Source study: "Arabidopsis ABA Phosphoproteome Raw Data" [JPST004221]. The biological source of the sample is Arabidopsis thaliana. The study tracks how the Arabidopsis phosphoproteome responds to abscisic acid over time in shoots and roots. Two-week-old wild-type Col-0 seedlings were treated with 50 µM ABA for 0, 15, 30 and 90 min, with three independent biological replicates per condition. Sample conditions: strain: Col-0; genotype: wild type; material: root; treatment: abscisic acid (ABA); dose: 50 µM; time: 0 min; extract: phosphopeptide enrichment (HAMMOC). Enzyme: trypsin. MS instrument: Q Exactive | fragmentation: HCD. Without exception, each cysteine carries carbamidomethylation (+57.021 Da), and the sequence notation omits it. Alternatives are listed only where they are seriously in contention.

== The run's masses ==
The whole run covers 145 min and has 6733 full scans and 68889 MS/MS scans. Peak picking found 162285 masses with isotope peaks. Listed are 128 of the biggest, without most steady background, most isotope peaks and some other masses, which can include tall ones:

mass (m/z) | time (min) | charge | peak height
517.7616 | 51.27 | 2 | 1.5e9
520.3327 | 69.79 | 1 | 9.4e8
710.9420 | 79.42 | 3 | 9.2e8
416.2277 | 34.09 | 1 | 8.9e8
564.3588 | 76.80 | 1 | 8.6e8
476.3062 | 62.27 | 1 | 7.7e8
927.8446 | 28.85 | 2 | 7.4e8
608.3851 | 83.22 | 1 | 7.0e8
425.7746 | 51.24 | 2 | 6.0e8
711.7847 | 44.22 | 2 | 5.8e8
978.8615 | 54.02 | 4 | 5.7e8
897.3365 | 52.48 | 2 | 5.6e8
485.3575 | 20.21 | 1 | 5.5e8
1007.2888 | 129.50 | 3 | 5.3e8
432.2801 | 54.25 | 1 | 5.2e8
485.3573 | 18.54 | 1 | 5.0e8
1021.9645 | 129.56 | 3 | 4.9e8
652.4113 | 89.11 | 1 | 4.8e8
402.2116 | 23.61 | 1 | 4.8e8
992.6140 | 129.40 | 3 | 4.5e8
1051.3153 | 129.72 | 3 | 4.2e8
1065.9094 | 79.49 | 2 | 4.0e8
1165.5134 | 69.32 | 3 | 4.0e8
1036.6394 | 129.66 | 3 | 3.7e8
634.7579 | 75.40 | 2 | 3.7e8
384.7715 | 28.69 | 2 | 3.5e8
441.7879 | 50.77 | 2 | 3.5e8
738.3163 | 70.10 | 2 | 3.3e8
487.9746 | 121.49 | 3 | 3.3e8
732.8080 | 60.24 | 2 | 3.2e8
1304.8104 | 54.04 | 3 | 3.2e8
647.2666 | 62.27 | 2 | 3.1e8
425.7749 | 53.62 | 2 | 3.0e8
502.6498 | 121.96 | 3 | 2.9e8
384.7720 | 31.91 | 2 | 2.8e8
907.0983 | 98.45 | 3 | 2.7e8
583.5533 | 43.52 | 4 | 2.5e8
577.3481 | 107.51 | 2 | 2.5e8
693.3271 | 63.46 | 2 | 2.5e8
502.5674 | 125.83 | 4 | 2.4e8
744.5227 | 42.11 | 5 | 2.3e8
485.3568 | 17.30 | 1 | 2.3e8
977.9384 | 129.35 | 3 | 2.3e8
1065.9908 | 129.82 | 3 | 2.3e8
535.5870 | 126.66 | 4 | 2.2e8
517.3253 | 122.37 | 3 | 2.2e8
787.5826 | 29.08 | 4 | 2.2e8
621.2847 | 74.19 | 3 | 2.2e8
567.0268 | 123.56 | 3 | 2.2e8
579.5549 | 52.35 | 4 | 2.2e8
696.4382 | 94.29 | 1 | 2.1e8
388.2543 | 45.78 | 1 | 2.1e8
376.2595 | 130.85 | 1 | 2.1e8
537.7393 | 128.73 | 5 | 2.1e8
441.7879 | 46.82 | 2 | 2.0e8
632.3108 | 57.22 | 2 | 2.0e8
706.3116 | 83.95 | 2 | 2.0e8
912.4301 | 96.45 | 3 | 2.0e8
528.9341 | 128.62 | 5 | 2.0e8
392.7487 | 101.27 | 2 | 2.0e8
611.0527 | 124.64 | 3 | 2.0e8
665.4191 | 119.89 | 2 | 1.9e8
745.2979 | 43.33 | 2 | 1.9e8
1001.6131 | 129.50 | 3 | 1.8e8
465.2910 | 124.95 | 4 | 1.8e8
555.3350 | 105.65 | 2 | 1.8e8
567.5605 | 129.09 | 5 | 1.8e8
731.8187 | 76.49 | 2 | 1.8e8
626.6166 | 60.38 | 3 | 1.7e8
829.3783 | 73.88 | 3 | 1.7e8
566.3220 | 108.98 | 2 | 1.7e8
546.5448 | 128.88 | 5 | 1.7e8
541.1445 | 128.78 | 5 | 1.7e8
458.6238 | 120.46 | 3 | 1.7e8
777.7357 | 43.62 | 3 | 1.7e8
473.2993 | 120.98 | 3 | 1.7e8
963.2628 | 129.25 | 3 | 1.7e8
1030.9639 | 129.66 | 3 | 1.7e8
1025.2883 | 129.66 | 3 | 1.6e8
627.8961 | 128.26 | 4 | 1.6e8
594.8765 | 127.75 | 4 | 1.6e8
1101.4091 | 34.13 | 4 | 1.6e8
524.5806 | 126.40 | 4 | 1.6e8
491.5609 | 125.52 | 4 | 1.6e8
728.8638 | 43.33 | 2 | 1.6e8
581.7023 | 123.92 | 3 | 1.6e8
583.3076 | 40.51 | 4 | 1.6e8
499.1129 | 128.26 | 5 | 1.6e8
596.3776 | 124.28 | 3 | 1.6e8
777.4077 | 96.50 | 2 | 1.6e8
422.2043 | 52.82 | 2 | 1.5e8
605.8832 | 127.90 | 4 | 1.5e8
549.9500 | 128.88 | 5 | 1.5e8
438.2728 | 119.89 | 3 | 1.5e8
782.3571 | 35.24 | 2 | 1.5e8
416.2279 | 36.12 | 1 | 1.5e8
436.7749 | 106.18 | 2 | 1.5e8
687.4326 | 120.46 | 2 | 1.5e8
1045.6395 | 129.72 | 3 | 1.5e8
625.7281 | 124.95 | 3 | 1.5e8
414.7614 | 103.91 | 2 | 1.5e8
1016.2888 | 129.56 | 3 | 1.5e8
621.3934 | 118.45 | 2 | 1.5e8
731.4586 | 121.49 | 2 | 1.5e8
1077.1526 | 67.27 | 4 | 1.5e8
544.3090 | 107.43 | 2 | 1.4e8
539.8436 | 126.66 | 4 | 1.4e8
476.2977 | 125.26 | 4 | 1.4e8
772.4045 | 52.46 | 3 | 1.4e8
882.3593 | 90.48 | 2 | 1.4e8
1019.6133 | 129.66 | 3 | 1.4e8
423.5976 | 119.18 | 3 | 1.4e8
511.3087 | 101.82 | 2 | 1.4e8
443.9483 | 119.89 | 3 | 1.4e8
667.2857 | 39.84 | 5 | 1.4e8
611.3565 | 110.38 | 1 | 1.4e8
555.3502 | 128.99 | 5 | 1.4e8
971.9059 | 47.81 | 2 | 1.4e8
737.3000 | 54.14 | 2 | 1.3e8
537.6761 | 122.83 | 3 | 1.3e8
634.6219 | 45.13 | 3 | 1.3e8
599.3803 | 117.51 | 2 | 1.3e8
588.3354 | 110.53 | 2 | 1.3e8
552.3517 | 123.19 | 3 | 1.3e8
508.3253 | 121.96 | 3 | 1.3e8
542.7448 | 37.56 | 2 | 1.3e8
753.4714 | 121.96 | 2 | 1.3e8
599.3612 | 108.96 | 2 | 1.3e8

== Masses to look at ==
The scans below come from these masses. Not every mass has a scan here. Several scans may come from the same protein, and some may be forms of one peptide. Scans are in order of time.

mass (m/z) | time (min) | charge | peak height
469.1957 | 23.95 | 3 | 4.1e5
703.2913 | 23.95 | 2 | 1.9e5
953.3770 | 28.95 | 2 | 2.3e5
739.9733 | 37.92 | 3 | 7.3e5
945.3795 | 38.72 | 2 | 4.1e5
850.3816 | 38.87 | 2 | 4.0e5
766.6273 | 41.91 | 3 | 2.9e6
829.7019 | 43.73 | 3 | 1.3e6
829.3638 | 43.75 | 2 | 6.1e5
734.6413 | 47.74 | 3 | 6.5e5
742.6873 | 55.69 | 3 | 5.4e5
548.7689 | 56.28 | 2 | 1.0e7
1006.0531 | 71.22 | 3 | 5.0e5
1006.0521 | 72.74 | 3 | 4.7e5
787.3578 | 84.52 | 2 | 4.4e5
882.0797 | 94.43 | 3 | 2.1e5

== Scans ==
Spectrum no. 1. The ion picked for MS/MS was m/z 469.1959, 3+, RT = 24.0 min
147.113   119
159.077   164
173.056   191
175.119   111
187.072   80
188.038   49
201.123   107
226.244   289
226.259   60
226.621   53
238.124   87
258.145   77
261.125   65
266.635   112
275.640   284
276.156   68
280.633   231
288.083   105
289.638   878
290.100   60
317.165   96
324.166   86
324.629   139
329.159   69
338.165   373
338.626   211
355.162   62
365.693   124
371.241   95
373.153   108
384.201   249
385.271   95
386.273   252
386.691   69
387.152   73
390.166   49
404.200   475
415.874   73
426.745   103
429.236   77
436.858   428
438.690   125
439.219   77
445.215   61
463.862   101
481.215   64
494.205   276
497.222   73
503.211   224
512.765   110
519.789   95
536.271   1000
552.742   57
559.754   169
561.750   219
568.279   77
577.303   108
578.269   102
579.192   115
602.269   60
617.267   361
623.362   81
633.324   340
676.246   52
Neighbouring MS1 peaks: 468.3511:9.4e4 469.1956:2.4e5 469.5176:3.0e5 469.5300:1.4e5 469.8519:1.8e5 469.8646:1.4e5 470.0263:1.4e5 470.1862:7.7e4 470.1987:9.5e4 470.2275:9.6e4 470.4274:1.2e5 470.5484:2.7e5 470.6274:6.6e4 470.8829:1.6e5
Fragment ions: y1 +R = 175.119 | y3 +PV = 371.241 | y7^2+ = 438.690 | y8^2+ +E = 503.211 | y9^2+ +L = 559.754 | y10^2+ +D = 617.267 | b2 +GD = 173.056 | b3 +D = 288.083 | y6-17^2+ = 373.153 | y8-18^2+ = 494.205 | y10-98^2+ = 568.279
Possible sequences:
1) GDDLENSHS(+79.97)PVR - 85%
2) GDDLENS(+79.97)HSPVR - 15%
These differ only in where the modification sits.
Protein: hypothetical protein (AT9943_LOCUS14237, A0A7G2ET70)

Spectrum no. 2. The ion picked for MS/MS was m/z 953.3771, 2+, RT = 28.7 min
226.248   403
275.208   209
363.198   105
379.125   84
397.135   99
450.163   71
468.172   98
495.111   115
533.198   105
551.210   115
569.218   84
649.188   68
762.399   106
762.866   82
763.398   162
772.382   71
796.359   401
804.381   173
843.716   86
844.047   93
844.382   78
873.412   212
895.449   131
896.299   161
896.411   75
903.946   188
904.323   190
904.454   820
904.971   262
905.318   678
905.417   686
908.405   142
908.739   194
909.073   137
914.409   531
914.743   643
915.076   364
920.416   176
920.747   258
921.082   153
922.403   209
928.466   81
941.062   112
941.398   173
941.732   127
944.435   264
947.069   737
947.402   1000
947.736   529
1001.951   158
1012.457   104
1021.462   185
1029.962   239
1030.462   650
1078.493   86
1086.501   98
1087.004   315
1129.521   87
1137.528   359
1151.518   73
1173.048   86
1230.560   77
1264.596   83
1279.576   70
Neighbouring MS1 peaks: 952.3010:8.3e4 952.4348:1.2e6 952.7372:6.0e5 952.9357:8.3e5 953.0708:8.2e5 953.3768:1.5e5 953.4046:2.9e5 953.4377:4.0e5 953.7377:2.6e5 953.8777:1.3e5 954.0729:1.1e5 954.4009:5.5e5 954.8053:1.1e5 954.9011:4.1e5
Fragment ions: y3 +TSR = 363.198 | y7 = 763.398 | y10 +NNC = 1151.518 | y11 +Q = 1279.576 | y14^2+ +PSQ = 796.359 | y8-18 = 905.417
Possible sequences:
1) S(+79.97)M(+15.99)PSQQNNCGTEITSR - 90%
Protein: hypothetical protein (AT9943_LOCUS14237, A0A7G2ET70)

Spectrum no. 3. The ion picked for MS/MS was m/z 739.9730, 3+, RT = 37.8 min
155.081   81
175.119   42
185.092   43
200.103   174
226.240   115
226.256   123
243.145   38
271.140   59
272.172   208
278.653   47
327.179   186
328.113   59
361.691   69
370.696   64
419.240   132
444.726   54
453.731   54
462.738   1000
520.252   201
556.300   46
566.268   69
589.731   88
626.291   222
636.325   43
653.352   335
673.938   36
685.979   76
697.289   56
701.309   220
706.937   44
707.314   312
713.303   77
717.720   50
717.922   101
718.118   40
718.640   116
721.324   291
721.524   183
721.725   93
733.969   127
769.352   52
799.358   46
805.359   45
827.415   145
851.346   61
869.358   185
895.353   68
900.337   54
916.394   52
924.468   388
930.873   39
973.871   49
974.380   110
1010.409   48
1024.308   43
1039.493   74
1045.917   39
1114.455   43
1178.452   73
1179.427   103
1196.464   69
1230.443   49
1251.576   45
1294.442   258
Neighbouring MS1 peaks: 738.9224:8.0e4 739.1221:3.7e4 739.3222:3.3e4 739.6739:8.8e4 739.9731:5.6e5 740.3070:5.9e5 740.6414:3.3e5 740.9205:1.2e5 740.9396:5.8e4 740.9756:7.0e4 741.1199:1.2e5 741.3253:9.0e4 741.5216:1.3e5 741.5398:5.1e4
Fragment ions: y1 +R = 175.119 | y2 +P = 272.172 | y3 +F = 419.240 | y4 +H = 556.300 | y4^2+ = 278.653 | y5 +P = 653.352 | y5^2+ = 327.179 | y6^2+ +S = 370.696 | y7 +S = 827.415 | y8 +P = 924.468 | y8^2+ = 462.738 | y9 +D = 1039.493 | y9^2+ = 520.252 | y11 +PD = 1251.576 | y11^2+ = 626.291 | y15^2+ = 895.353 | y16^2+ +A = 930.873 | y17^2+ +S = 974.380 | y19^3+ +AA = 697.289 | b3 +GAA = 200.103 | b4 +A = 271.140 | b7 +SAH = 566.268 | b8 +M(+15.99) = 713.303 | b13 = 1294.442 | b18^2+ = 900.337 | b19^2+ +F = 973.871 | y5-17 = 636.325 | y6-18^2+ = 361.691 | y8-18^2+ = 453.731 | b10-98 = 869.358 | b13-98 = 1196.464 | b13-64 = 1230.443 | b18-98^2+ = 851.346 | a4 = 243.145 | prec-98^3+ = 707.314 | prec-64^3+ = 718.640 | prec-18^3+ = 733.969 | internal-PS = 185.092 | internal-PDD = 328.113
Possible sequences:
1) GAAASAHM(+15.99)SS(+79.97)PDDPSSPHFPR - 80%
2) GAAASAHM(+15.99)S(+79.97)SPDDPSSPHFPR - 15%
These differ only in where the modification sits.
Protein: hypothetical protein (AT9943_LOCUS14237, A0A7G2ET70)

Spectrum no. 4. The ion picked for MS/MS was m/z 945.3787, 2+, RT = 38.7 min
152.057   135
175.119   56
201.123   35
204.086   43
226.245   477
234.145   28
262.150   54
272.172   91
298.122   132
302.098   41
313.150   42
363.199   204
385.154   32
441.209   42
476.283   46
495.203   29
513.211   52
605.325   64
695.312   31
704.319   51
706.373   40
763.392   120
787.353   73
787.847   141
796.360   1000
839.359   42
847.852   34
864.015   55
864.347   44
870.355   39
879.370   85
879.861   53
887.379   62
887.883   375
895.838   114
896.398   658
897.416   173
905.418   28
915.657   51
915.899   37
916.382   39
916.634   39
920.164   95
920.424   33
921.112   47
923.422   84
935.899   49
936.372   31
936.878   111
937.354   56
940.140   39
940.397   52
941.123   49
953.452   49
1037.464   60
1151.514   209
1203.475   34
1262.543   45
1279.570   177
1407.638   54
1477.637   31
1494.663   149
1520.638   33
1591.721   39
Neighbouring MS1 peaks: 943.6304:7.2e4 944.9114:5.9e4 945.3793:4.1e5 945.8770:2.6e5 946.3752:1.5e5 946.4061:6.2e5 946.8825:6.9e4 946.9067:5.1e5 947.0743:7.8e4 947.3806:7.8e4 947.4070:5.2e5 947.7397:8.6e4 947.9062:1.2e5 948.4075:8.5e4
Compared with scan 2, the neutral mass is about 16.00 Da lighter. Recurring here: scan 2's y3, y7, y10, y11 and y14^2+.
Fragment ions: y1 +R = 175.119 | y2 +S = 262.150 | y3 +T = 363.199 | y4 +I = 476.283 | y5 +E = 605.325 | y6 +T = 706.373 | y7 +G = 763.392 | y8 +C = 923.422 | y9 +N = 1037.464 | y10 +N = 1151.514 | y11 +Q = 1279.570 | y12 +Q = 1407.638 | y12^2+ = 704.319 | y13 +S = 1494.663 | y14 +P = 1591.721 | y14^2+ = 796.360 | y8-18 = 905.418 | y11-17 = 1262.543 | y12-18^2+ = 695.312 | y13-17 = 1477.637 | y14-18^2+ = 787.353 | y14-17^2+ = 787.847 | b3-98 = 298.122 | b4-98 = 385.154 | b5-98 = 513.211 | prec-98^2+ = 896.398 | prec-18^2+ = 936.372 | prec-17^2+ = 936.878 | internal-PSQ = 313.150 | internal-PSQQ = 441.209
Possible sequences:
1) S(+79.97)MPSQQNNCGTEITSR - 99%
Protein: hypothetical protein (AT9943_LOCUS14237, A0A7G2ET70)

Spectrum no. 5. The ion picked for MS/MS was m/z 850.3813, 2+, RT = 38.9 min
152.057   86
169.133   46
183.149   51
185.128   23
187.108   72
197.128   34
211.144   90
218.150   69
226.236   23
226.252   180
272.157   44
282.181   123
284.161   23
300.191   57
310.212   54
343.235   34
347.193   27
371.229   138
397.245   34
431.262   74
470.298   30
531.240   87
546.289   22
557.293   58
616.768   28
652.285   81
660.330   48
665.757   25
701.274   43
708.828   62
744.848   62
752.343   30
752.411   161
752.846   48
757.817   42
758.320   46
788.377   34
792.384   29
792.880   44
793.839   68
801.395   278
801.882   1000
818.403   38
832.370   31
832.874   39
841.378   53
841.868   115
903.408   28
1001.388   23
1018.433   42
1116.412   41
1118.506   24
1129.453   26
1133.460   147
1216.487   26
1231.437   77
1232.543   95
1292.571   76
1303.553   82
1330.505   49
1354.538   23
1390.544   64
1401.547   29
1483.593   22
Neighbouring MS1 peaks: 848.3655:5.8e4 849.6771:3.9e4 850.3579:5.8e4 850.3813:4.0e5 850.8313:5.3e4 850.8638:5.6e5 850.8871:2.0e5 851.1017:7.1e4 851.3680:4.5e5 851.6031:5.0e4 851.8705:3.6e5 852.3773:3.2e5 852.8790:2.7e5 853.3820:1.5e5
Fragment ions: y2 +AK = 218.150 | y3 +E = 347.193 | b2 +VS = 187.108 | b3 +L = 300.191 | b4 +A = 371.229 | b5 +V = 470.298 | b3-18 = 282.181 | a4 = 343.235 | prec-17^2+ = 841.868
Possible sequences:
1) VSLAVDDDEKS(+79.97)NEAK - 90%
Protein: H/ACA ribonucleoprotein complex non-core subunit NAF1 (AT9943_LOCUS229, A0A7G2DTZ7)

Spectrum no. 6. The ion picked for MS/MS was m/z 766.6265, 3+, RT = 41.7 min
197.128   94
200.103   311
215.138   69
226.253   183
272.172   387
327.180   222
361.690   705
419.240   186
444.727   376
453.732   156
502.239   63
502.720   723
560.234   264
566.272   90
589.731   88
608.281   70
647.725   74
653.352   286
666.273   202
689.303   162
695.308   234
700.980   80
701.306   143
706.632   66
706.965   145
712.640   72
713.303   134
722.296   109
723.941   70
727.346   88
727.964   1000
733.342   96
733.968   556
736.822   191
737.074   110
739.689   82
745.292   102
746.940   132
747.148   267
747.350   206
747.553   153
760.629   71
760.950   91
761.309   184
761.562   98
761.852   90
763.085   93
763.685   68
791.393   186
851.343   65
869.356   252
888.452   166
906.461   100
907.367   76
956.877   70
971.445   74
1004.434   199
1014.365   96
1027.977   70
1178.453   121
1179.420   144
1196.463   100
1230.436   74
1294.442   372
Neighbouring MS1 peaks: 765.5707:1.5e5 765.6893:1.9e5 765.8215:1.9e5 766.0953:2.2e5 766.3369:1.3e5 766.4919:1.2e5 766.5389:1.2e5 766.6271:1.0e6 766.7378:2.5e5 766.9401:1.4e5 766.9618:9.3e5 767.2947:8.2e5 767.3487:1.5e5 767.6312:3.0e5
Fragment ions: y2 +PR = 272.172 | y3 +F = 419.240 | y5 +PH = 653.352 | y5^2+ = 327.180 | y8 +PSS(+79.97) = 1004.434 | y8^2+ = 502.720 | y9^2+ +D = 560.234 | y11^2+ +PD = 666.273 | y17^2+ = 1014.365 | y19^3+ +AA = 723.941 | b3 +GAA = 200.103 | b7 = 566.272 | b8 +M(+15.99) = 713.303 | b12 = 1179.420 | b13 +D = 1294.442 | b13^2+ = 647.725 | y6-98^2+ = 361.690 | y8-98 = 906.461 | y8-98^2+ = 453.732 | b10-98 = 869.356 | b13-98 = 1196.463 | b13-64 = 1230.436 | prec-98^3+ = 733.968 | prec-64^3+ = 745.292 | prec-18^3+ = 760.629 | prec-17^3+ = 760.950
Possible sequences:
1) GAAASAHM(+15.99)SS(+79.97)PDDPSS(+79.97)PHFPR - 65%
2) GAAASAHM(+15.99)S(+79.97)SPDDPSS(+79.97)PHFPR - 20%
3) GAAASAHM(+15.99)SS(+79.97)PDDPS(+79.97)SPHFPR - 10%
These differ only in where the modification sits.
Protein: hypothetical protein (AT9943_LOCUS14237, A0A7G2ET70)

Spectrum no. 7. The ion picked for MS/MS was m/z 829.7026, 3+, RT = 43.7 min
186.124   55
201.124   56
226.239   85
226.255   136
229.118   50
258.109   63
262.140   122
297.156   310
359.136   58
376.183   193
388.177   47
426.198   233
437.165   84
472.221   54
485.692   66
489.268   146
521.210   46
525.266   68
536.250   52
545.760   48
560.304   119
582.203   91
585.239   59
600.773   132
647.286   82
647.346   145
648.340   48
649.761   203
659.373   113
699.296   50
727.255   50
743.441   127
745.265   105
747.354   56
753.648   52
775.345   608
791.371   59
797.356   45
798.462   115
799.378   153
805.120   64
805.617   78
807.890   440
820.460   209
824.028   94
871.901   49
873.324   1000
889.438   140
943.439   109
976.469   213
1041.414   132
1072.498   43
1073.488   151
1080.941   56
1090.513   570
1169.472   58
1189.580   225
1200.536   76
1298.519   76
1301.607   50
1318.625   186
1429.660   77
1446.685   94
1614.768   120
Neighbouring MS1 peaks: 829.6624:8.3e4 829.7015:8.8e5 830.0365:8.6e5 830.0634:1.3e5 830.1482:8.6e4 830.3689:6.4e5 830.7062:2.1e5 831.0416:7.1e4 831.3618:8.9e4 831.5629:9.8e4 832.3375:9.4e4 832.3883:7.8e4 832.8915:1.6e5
Fragment ions: y2 +DK = 262.140 | y3 +N = 376.183 | y4 +L = 489.268 | y5 +A = 560.304 | y8 +NQS = 889.438 | y9 +S = 976.469 | y10 +N = 1090.513 | y10^2+ = 545.760 | y11 +V = 1189.580 | y12 +E = 1318.625 | y13 +Q = 1446.685 | y15 +PA = 1614.768 | y15^2+ = 807.890 | b5 = 582.203 | b6 +Y = 745.265 | b7 +Q = 873.324 | b7^2+ = 437.165 | b8^2+ +P = 485.692 | b9 +A = 1041.414 | b9^2+ = 521.210 | b10 +Q = 1169.472 | b10^2+ = 585.239 | b11 +E = 1298.519 | b11^2+ = 649.761 | b12^2+ +V = 699.296 | y10-18 = 1072.498 | y10-17 = 1073.488 | y12-17 = 1301.607 | y13-17 = 1429.660 | y15-17^2+ = 799.378 | b6-98 = 647.286 | b6-18 = 727.255 | b7-98 = 775.345 | b7-98^2+ = 388.177 | b9-98 = 943.439 | b9-98^2+ = 472.221 | b10-98^2+ = 536.250 | b11-98 = 1200.536 | b11-98^2+ = 600.773 | b16-98^2+ = 871.901 | prec-17^3+ = 824.028 | internal-EV-28 = 201.124 | internal-EV = 229.118 | internal-QE = 258.109 | internal-QPA = 297.156 | internal-PAQE = 426.198 | internal-PAQEV = 525.266
Possible sequences:
1) S(+79.97)RGNSYQPAQEVNSNQSALNDK - 95%
Protein: hypothetical protein (AT9943_LOCUS14237, A0A7G2ET70)

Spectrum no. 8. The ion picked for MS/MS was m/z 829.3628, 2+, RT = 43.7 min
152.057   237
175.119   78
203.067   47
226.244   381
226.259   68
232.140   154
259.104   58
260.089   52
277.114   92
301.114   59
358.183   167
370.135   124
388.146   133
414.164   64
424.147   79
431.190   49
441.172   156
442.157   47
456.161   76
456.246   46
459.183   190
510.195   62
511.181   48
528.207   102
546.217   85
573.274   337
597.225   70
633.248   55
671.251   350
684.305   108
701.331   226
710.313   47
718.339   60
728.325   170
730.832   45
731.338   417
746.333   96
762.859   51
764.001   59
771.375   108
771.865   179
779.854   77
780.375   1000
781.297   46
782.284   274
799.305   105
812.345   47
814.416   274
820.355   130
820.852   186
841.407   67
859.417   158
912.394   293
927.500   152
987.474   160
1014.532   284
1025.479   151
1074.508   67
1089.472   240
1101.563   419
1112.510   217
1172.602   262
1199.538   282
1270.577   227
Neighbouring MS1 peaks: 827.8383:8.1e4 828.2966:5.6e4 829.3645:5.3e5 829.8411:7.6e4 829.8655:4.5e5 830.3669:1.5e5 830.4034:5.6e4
Fragment ions: y1 +R = 175.119 | y2 +G = 232.140 | y4 +GS(+79.97) = 456.161 | y7 +KTR = 841.407 | b3 +EGN = 301.114 | y4-98 = 358.183 | b8-17 = 799.305 | prec-17^2+ = 820.355 | prec-17^2+ isotope = 820.852
Possible sequences:
1) EGNWNAGSKTRGS(+79.97)GR as its M+1 isotope - 65%
2) EGNWN(+0.98)AGSKTRGS(+79.97)GR - 10%
3) anything else - 25%
Deamidation and a 13C precursor both add about 1 Da.
Protein: hypothetical protein (AT9943_LOCUS14237, A0A7G2ET70), if the peptide is right

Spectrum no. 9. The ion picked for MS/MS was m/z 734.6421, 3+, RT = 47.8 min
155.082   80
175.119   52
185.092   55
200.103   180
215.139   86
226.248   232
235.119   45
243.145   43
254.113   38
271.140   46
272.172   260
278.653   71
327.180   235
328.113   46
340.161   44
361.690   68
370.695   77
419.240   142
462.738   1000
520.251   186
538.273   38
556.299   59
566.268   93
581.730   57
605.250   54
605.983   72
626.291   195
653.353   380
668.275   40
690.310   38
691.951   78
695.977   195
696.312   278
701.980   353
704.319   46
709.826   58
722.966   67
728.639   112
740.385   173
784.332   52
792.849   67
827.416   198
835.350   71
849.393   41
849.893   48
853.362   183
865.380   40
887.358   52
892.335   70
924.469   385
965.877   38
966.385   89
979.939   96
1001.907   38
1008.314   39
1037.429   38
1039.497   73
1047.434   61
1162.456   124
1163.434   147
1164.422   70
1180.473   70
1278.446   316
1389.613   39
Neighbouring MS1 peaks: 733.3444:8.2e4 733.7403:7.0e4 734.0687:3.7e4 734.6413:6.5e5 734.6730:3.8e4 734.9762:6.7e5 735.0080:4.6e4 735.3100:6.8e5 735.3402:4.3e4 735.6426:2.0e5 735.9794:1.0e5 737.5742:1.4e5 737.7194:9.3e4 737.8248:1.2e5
Fragment ions: y1 +R = 175.119 | y2 +P = 272.172 | y3 +F = 419.240 | y4 +H = 556.299 | y4^2+ = 278.653 | y5 +P = 653.353 | y5^2+ = 327.180 | y6 +S = 740.385 | y6^2+ = 370.695 | y7 +S = 827.416 | y8 +P = 924.469 | y8^2+ = 462.738 | y9 +D = 1039.497 | y9^2+ = 520.251 | y11^2+ +PD = 626.291 | y15^2+ = 887.358 | y17^2+ +SA = 966.385 | y18^2+ +A = 1001.907 | y18^3+ = 668.275 | y19^2+ +A = 1037.429 | y19^3+ = 691.951 | b3 +GAA = 200.103 | b4 +A = 271.140 | b7 +SAH = 566.268 | b13 = 1278.446 | b18^2+ = 892.335 | b19^2+ +F = 965.877 | y6-18^2+ = 361.690 | y13-98^2+ = 704.319 | b5-18 = 340.161 | b10-98 = 853.362 | b13-98 = 1180.473 | a4 = 243.145 | a7 = 538.273 | prec-98^3+ = 701.980 | prec-18^3+ = 728.639 | internal-PS = 185.092 | internal-PH = 235.119 | internal-PDD = 328.113
Possible sequences:
1) GAAASAHMSS(+79.97)PDDPSSPHFPR - 90%
2) GAAASAHMS(+79.97)SPDDPSSPHFPR - 5%
These differ only in where the modification sits.
Protein: hypothetical protein (AT9943_LOCUS14237, A0A7G2ET70)

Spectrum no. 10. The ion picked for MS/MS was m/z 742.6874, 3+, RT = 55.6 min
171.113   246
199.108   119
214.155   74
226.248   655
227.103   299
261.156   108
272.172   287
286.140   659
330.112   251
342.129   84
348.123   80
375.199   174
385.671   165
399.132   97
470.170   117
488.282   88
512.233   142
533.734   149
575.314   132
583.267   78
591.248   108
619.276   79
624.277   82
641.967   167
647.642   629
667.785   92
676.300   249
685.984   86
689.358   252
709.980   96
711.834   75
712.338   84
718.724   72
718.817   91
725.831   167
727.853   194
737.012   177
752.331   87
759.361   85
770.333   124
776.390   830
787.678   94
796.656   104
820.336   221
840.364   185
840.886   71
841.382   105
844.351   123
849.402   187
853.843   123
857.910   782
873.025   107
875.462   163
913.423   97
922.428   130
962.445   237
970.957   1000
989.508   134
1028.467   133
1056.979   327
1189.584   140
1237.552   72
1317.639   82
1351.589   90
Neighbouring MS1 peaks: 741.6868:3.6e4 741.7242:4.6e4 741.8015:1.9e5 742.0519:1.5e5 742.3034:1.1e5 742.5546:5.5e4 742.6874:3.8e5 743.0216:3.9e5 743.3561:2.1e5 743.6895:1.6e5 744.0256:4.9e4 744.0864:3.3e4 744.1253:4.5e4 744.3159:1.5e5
Fragment ions: y2 +NK = 261.156 | y3 +N = 375.199 | y4 +L = 488.282 | y5 +S = 575.314 | y6 +N = 689.358 | y7 +S = 776.390 | y8 +V = 875.462 | y9 +N = 989.508 | y11 +AE = 1189.584 | y12 +Q = 1317.639 | y13^2+ +H = 727.853 | y15^2+ +PY = 857.910 | y16^2+ +E = 922.428 | y17^2+ +P = 970.957 | y17^3+ = 647.642 | y18^2+ +D = 1028.467 | y18^3+ = 685.984 | y19^2+ +G = 1056.979 | b2 +LG = 171.113 | b3 +D = 286.140 | b5 +PE = 512.233 | b11 = 1237.552 | b11^2+ = 619.276 | b12 +N = 1351.589 | b12^2+ = 676.300 | b13^2+ +V = 725.831 | y7-17 = 759.361 | y15-17^2+ = 849.402 | y16-18^2+ = 913.423 | y17-17^2+ = 962.445 | b12-17^2+ = 667.785 | prec-17^3+ = 737.012 | internal-PE-28 = 199.108 | internal-PE = 227.103 | internal-DPE = 342.129 | internal-PEPYH = 624.277 | internal-PEPYHQ = 752.331
Possible sequences:
1) LGDPEPYHQAENVSNSLNNK - 99%
Protein: hypothetical protein (AT9943_LOCUS14237, A0A7G2ET70)

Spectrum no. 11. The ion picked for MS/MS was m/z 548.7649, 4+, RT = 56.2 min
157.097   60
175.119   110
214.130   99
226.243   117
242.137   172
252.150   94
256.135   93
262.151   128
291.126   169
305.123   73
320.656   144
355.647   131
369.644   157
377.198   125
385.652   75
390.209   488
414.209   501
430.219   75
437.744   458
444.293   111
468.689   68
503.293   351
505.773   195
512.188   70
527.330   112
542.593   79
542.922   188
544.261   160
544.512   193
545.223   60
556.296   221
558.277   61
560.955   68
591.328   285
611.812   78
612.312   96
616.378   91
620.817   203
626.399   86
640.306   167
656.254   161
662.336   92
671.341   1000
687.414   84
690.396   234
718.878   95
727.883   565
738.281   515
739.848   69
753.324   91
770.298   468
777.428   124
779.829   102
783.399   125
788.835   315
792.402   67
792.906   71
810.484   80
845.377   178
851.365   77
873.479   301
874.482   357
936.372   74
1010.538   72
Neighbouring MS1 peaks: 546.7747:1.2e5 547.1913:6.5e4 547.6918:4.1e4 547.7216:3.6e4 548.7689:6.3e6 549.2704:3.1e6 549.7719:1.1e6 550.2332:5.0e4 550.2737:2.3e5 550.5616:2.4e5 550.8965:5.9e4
Fragment ions: y1 +R = 175.119 | y2 +S = 262.151 | y3 +Q = 390.209 | y4 +L = 503.293 | y4^2+ = 252.150 | y5 +L = 616.378 | y6 +A = 687.414 | y8 +GE = 873.479 | y9 +H = 1010.538 | y9^2+ = 505.773 | y10^2+ +T = 556.296 | y11^2+ +E = 620.817 | y11^3+ = 414.209 | y12^2+ +T = 671.341 | y13^2+ +L = 727.883 | y14^2+ +E = 792.402 | y15^3+ +P = 560.955 | b4 = 512.188 | b5^2+ +P = 305.123 | b6 +E = 738.281 | b6^2+ = 369.644 | b7 +L = 851.365 | b13^2+ = 753.324 | b14^2+ +A = 788.835 | b15^2+ +L = 845.377 | y11-18^2+ = 611.812 | y12-18^2+ = 662.336 | y13-18^2+ = 718.878 | y14-18^2+ = 783.399 | b5-98^2+ = 256.135 | b6-98 = 640.306 | b6-98^2+ = 320.656 | b7-98^2+ = 377.198 | b14-98^2+ = 739.848 | b14-18^2+ = 779.829 | prec-18^4+ = 544.261 | prec-17^4+ = 544.512 | y11-18^2+ isotope = 612.312 | y14^2+ isotope = 792.906
Possible sequences:
1) TRSS(+79.97)PELTETHGEALLQSR - 70%
2) TRS(+79.97)SPELTETHGEALLQSR - 25%
These differ only in where the modification sits.
Protein: hypothetical protein (AT9943_LOCUS14237, A0A7G2ET70)

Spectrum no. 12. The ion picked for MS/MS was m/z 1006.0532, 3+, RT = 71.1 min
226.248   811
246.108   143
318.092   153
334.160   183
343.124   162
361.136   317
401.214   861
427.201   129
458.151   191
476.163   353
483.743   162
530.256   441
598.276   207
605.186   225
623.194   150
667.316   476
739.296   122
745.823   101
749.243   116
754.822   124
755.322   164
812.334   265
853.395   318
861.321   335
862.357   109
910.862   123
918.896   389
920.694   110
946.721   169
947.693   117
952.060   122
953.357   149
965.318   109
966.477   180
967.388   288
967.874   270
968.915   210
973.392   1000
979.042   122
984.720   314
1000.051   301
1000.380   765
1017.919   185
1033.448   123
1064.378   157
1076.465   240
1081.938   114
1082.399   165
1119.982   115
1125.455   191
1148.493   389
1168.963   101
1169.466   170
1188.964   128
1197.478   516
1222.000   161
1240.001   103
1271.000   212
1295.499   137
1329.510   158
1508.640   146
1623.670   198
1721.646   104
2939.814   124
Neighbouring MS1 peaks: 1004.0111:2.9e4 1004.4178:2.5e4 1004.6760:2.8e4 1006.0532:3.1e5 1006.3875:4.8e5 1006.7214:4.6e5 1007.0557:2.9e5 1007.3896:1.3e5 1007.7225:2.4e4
Fragment ions: y3 +PER = 401.214 | y4 +E = 530.256 | y5 +H = 667.316 | y5^2+ = 334.160 | y6 +W = 853.395 | y6^2+ = 427.201 | y7 +L = 966.477 | y7^2+ = 483.743 | y9^2+ +ND = 598.276 | y11^2+ +S(+79.97)D = 739.296 | y13 +DE = 1721.646 | y13^2+ = 861.321 | y14^2+ +V = 910.862 | y15^2+ +N = 967.874 | y17^2+ +EV = 1081.938 | y18^2+ +S = 1125.455 | y19^2+ +S = 1168.963 | y20^2+ +G = 1197.478 | y21^2+ +M(+15.99) = 1271.000 | y24^3+ +SDD = 953.357 | b3 +TGS = 246.108 | b4 +D = 361.136 | b5 +D = 476.163 | b6 +M(+15.99) = 623.194 | b11 = 1082.399 | b13 +NV = 1295.499 | y12-98 = 1508.640 | y12-98^2+ = 754.822 | y13-98 = 1623.670 | y13-98^2+ = 812.334 | y15-98^2+ = 918.896 | y18-98^2+ = 1076.465 | y19-98^2+ = 1119.982 | y20-98^2+ = 1148.493 | y20-17^2+ = 1188.964 | y21-98^2+ = 1222.000 | b4-18 = 343.124 | b5-18 = 458.151 | b6-18 = 605.186 | b8-18 = 749.243 | b10-18 = 965.318 | b11-18 = 1064.378 | prec-98^3+ = 973.392 | prec-64^3+ = 984.720 | prec-18^3+ = 1000.051 | prec-17^3+ = 1000.380 | internal-SDD = 318.092 | y12-98^2+ isotope = 755.322 | y19^2+ isotope = 1169.466
Possible sequences:
1) TGSDDM(+15.99)GSSEVNVDES(+79.97)DNDLWHEPER - 99%
Protein: hypothetical protein (AT9943_LOCUS14237, A0A7G2ET70)

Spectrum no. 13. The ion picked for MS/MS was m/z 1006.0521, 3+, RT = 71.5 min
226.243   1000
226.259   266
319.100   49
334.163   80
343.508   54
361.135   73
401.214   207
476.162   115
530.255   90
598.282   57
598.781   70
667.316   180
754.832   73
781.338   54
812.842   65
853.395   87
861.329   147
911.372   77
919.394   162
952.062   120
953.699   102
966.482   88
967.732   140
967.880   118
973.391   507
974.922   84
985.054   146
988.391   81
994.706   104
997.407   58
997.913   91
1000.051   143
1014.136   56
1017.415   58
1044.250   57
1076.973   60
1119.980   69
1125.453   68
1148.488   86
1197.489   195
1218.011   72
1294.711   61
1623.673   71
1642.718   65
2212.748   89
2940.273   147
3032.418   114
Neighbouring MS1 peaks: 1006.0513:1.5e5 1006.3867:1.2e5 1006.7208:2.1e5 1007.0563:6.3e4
The same precursor as scan 12 and at about the same time. Recurring here: scan 12's y5^2+, y6, y7, y9^2+, y13^2+, y15^2+, y18^2+ and y20^2+.
Fragment ions: y3 +PER = 401.214 | y4 +E = 530.255 | y5 +H = 667.316 | y5^2+ = 334.163 | y6 +W = 853.395 | y7 +L = 966.482 | y9^2+ +ND = 598.282 | y13^2+ = 861.329 | y15^2+ +NV = 967.880 | y16^2+ +V = 1017.415 | y18^2+ +SE = 1125.453 | y20^2+ +GS = 1197.489 | b4 = 361.135 | b5 +D = 476.162 | y12-98^2+ = 754.832 | y13-98 = 1623.673 | y19-98^2+ = 1119.980 | y20-98^2+ = 1148.488 | prec-98^3+ = 973.391 | prec-18^3+ = 1000.051 | y9^2+ isotope = 598.781
Possible sequences:
1) TGSDDM(+15.99)GSSEVNVDES(+79.97)DNDLWHEPER - 99%
Protein: hypothetical protein (AT9943_LOCUS14237, A0A7G2ET70)

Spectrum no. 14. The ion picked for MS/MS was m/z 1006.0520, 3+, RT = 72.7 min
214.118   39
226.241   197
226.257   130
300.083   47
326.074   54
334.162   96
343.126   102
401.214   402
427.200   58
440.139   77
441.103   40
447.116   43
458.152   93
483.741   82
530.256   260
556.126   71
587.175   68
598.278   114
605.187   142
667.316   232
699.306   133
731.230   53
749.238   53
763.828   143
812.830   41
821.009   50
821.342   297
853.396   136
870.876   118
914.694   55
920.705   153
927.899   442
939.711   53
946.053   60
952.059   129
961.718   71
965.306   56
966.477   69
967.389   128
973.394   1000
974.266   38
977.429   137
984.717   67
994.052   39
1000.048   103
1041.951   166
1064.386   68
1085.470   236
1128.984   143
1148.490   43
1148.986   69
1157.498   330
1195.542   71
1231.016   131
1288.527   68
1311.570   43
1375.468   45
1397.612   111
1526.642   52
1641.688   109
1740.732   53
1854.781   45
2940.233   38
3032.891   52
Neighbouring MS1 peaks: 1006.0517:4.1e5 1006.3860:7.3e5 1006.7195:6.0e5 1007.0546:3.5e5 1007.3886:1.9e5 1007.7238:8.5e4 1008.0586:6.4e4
The same precursor as scan 13. A modification may sit on another residue here, which would move the fragments between the two sites. Shared peaks include scan 13's y3, y4, y5, y5^2+, y6, y7 and y9^2+.
Fragment ions: y3 +PER = 401.214 | y4 +E = 530.256 | y5 +H = 667.316 | y5^2+ = 334.162 | y6 +W = 853.396 | y6^2+ = 427.200 | y7 +L = 966.477 | y7^2+ = 483.741 | y9 +ND = 1195.542 | y9^2+ = 598.278 | y11 +SD = 1397.612 | y11^2+ = 699.306 | y12 +E = 1526.642 | y12^2+ = 763.828 | y13 +D = 1641.688 | y13^2+ = 821.342 | y14 +V = 1740.732 | y14^2+ = 870.876 | y15 +N = 1854.781 | y15^2+ = 927.899 | y16^2+ +V = 977.429 | y17^2+ +E = 1041.951 | y18^2+ +S = 1085.470 | y19^2+ +S = 1128.984 | y20^2+ +G = 1157.498 | y21^2+ +M(+15.99) = 1231.016 | y22^2+ +D = 1288.527 | b3 +TGS(+79.97) = 326.074 | b4 +D = 441.103 | b5 +D = 556.126 | b13 = 1375.468 | y13-17^2+ = 812.830 | y20-18^2+ = 1148.490 | y20-17^2+ = 1148.986 | b4-98 = 343.126 | b5-98 = 458.152 | b6-98 = 605.187 | b8-98 = 749.238 | b10-98 = 965.306 | b11-98 = 1064.386 | prec-98^3+ = 973.394 | prec-64^3+ = 984.717 | prec-18^3+ = 1000.048 | internal-VN = 214.118
Possible sequences:
1) TGS(+79.97)DDM(+15.99)GSSEVNVDESDNDLWHEPER - 55%
2) T(+79.97)GSDDM(+15.99)GSSEVNVDESDNDLWHEPER - 40%
These differ only in where the modification sits.
Protein: hypothetical protein (AT9943_LOCUS14237, A0A7G2ET70)

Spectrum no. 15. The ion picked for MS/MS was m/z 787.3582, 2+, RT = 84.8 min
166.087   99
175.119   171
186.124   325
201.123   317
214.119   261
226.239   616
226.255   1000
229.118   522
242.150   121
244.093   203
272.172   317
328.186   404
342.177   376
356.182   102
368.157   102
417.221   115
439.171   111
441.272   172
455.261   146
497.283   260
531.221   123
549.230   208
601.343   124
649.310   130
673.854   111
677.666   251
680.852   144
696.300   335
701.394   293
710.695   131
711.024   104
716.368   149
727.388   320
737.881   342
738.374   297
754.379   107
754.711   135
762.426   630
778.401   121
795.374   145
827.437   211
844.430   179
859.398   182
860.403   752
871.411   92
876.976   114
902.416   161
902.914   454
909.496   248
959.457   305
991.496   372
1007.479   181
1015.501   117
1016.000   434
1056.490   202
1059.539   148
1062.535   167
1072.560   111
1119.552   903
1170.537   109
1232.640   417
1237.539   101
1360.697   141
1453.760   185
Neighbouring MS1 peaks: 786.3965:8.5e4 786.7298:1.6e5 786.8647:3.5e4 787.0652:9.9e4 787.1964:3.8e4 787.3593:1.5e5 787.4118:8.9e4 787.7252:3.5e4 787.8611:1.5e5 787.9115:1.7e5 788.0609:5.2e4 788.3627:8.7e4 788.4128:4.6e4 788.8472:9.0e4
Fragment ions: y1 +R = 175.119 | y2 +P = 272.172 | y3 +S(+79.97) = 439.171 | y5 +PI = 649.310 | y7 +PN = 860.403 | y8 +F = 1007.479 | y9 +Y = 1170.537 | y7-98 = 762.426 | y8-98 = 909.496 | y9-98 = 1072.560 | b6-18 = 549.230 | b7-18 = 696.300 | prec-98^2+ = 738.374
Possible sequences:
1) SGTGTYFPNPIS(+79.97)PR - 99%
Protein: hypothetical protein (AT9943_LOCUS14237, A0A7G2ET70)

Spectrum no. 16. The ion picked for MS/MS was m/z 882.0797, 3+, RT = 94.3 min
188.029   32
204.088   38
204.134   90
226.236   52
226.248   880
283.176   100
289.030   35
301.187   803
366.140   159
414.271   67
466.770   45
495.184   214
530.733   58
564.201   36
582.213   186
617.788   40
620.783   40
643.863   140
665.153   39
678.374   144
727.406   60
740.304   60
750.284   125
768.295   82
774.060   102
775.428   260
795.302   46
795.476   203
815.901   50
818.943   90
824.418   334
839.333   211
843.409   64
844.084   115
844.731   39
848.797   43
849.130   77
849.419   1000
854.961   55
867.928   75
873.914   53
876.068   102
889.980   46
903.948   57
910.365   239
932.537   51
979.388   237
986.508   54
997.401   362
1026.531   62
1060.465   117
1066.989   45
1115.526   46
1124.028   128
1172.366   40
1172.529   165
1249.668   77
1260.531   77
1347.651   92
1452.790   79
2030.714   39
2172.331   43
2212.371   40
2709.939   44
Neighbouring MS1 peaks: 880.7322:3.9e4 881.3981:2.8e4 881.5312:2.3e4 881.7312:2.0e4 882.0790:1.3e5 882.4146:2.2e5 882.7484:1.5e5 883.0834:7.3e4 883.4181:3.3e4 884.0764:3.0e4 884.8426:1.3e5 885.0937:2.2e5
Fragment ions: y2 +GK = 204.134 | y3 +P = 301.187 | y4 +L = 414.271 | y8 = 795.476 | y9 +H = 932.537 | y9^2+ = 466.770 | y13^2+ = 643.863 | y16^2+ +PPS(+79.97) = 824.418 | y17^2+ +S = 867.928 | b3 +(+42.01)-GEH = 366.140 | b4 +E = 495.184 | b5 +S = 582.213 | b6 +W = 768.295 | b7 +A = 839.333 | b8 +A = 910.365 | b9 +S = 997.401 | b22^2+ = 1172.529 | y3-18 = 283.176 | y14-98^2+ = 678.374 | y15-98 = 1452.790 | y16-98^2+ = 775.428 | y16-17^2+ = 815.901 | y17-98^2+ = 818.943 | y19-98^2+ = 889.980 | y21-98^2+ = 1026.531 | b5-18 = 564.201 | b6-18 = 750.284 | b9-18 = 979.388 | b12-98 = 1260.531 | b21-98^2+ = 1066.989 | a6 = 740.304 | prec-98^3+ = 849.419 | prec-18^3+ = 876.068
Possible sequences:
1) (+42.01)-GEHESWAASPPS(+79.97)PSGLHPNGLLPGK - 98%
Protein: hypothetical protein (AT9943_LOCUS14237, A0A7G2ET70)

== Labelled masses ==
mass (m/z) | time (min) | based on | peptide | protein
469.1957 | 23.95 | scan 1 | GDDLENSHS(+79.97)PVR (site uncertain) | hypothetical protein (A0A7G2ET70)
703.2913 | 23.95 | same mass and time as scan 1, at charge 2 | GDDLENSHS(+79.97)PVR (site uncertain) | hypothetical protein (A0A7G2ET70)
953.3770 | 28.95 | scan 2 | S(+79.97)M(+15.99)PSQQNNCGTEITSR | hypothetical protein (A0A7G2ET70)
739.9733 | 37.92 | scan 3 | GAAASAHM(+15.99)SS(+79.97)PDDPSSPHFPR (site uncertain) | hypothetical protein (A0A7G2ET70)
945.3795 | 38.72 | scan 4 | S(+79.97)MPSQQNNCGTEITSR | hypothetical protein (A0A7G2ET70)
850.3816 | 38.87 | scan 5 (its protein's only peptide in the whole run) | VSLAVDDDEKS(+79.97)NEAK | H/ACA ribonucleoprotein complex non-core subunit NAF1 (A0A7G2DTZ7) (rests on one peptide)
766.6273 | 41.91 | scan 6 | GAAASAHM(+15.99)SS(+79.97)PDDPSS(+79.97)PHFPR (site uncertain) | hypothetical protein (A0A7G2ET70)
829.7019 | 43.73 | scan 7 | S(+79.97)RGNSYQPAQEVNSNQSALNDK | hypothetical protein (A0A7G2ET70)
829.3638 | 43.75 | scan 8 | EGNWNAGSKTRGS(+79.97)GR as its M+1 isotope (uncertain) | hypothetical protein (A0A7G2ET70), if the peptide is right
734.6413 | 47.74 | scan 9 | GAAASAHMSS(+79.97)PDDPSSPHFPR (site uncertain) | hypothetical protein (A0A7G2ET70)
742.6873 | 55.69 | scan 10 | LGDPEPYHQAENVSNSLNNK | hypothetical protein (A0A7G2ET70)
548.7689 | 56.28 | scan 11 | TRSS(+79.97)PELTETHGEALLQSR (site uncertain) | hypothetical protein (A0A7G2ET70)
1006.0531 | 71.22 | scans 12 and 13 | TGSDDM(+15.99)GSSEVNVDES(+79.97)DNDLWHEPER | hypothetical protein (A0A7G2ET70)
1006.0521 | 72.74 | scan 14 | TGS(+79.97)DDM(+15.99)GSSEVNVDESDNDLWHEPER (site uncertain) | hypothetical protein (A0A7G2ET70)
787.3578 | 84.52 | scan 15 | SGTGTYFPNPIS(+79.97)PR | hypothetical protein (A0A7G2ET70)
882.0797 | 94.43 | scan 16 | (+42.01)-GEHESWAASPPS(+79.97)PSGLHPNGLLPGK | hypothetical protein (A0A7G2ET70)

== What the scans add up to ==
- Scans 1, 2, 3, 4, 6, 7, 9, 10, 11, 12, 13, 14, 15 and 16: 9 peptides of hypothetical protein (AT9943_LOCUS14237, A0A7G2ET70). These scans cover residues 2-26, 394-413, 429-444, 452-473, 496-514, 698-723, 765-776, 1102-1115 and 1229-1249 of its 1251 residues. Scan 8 may belong here too.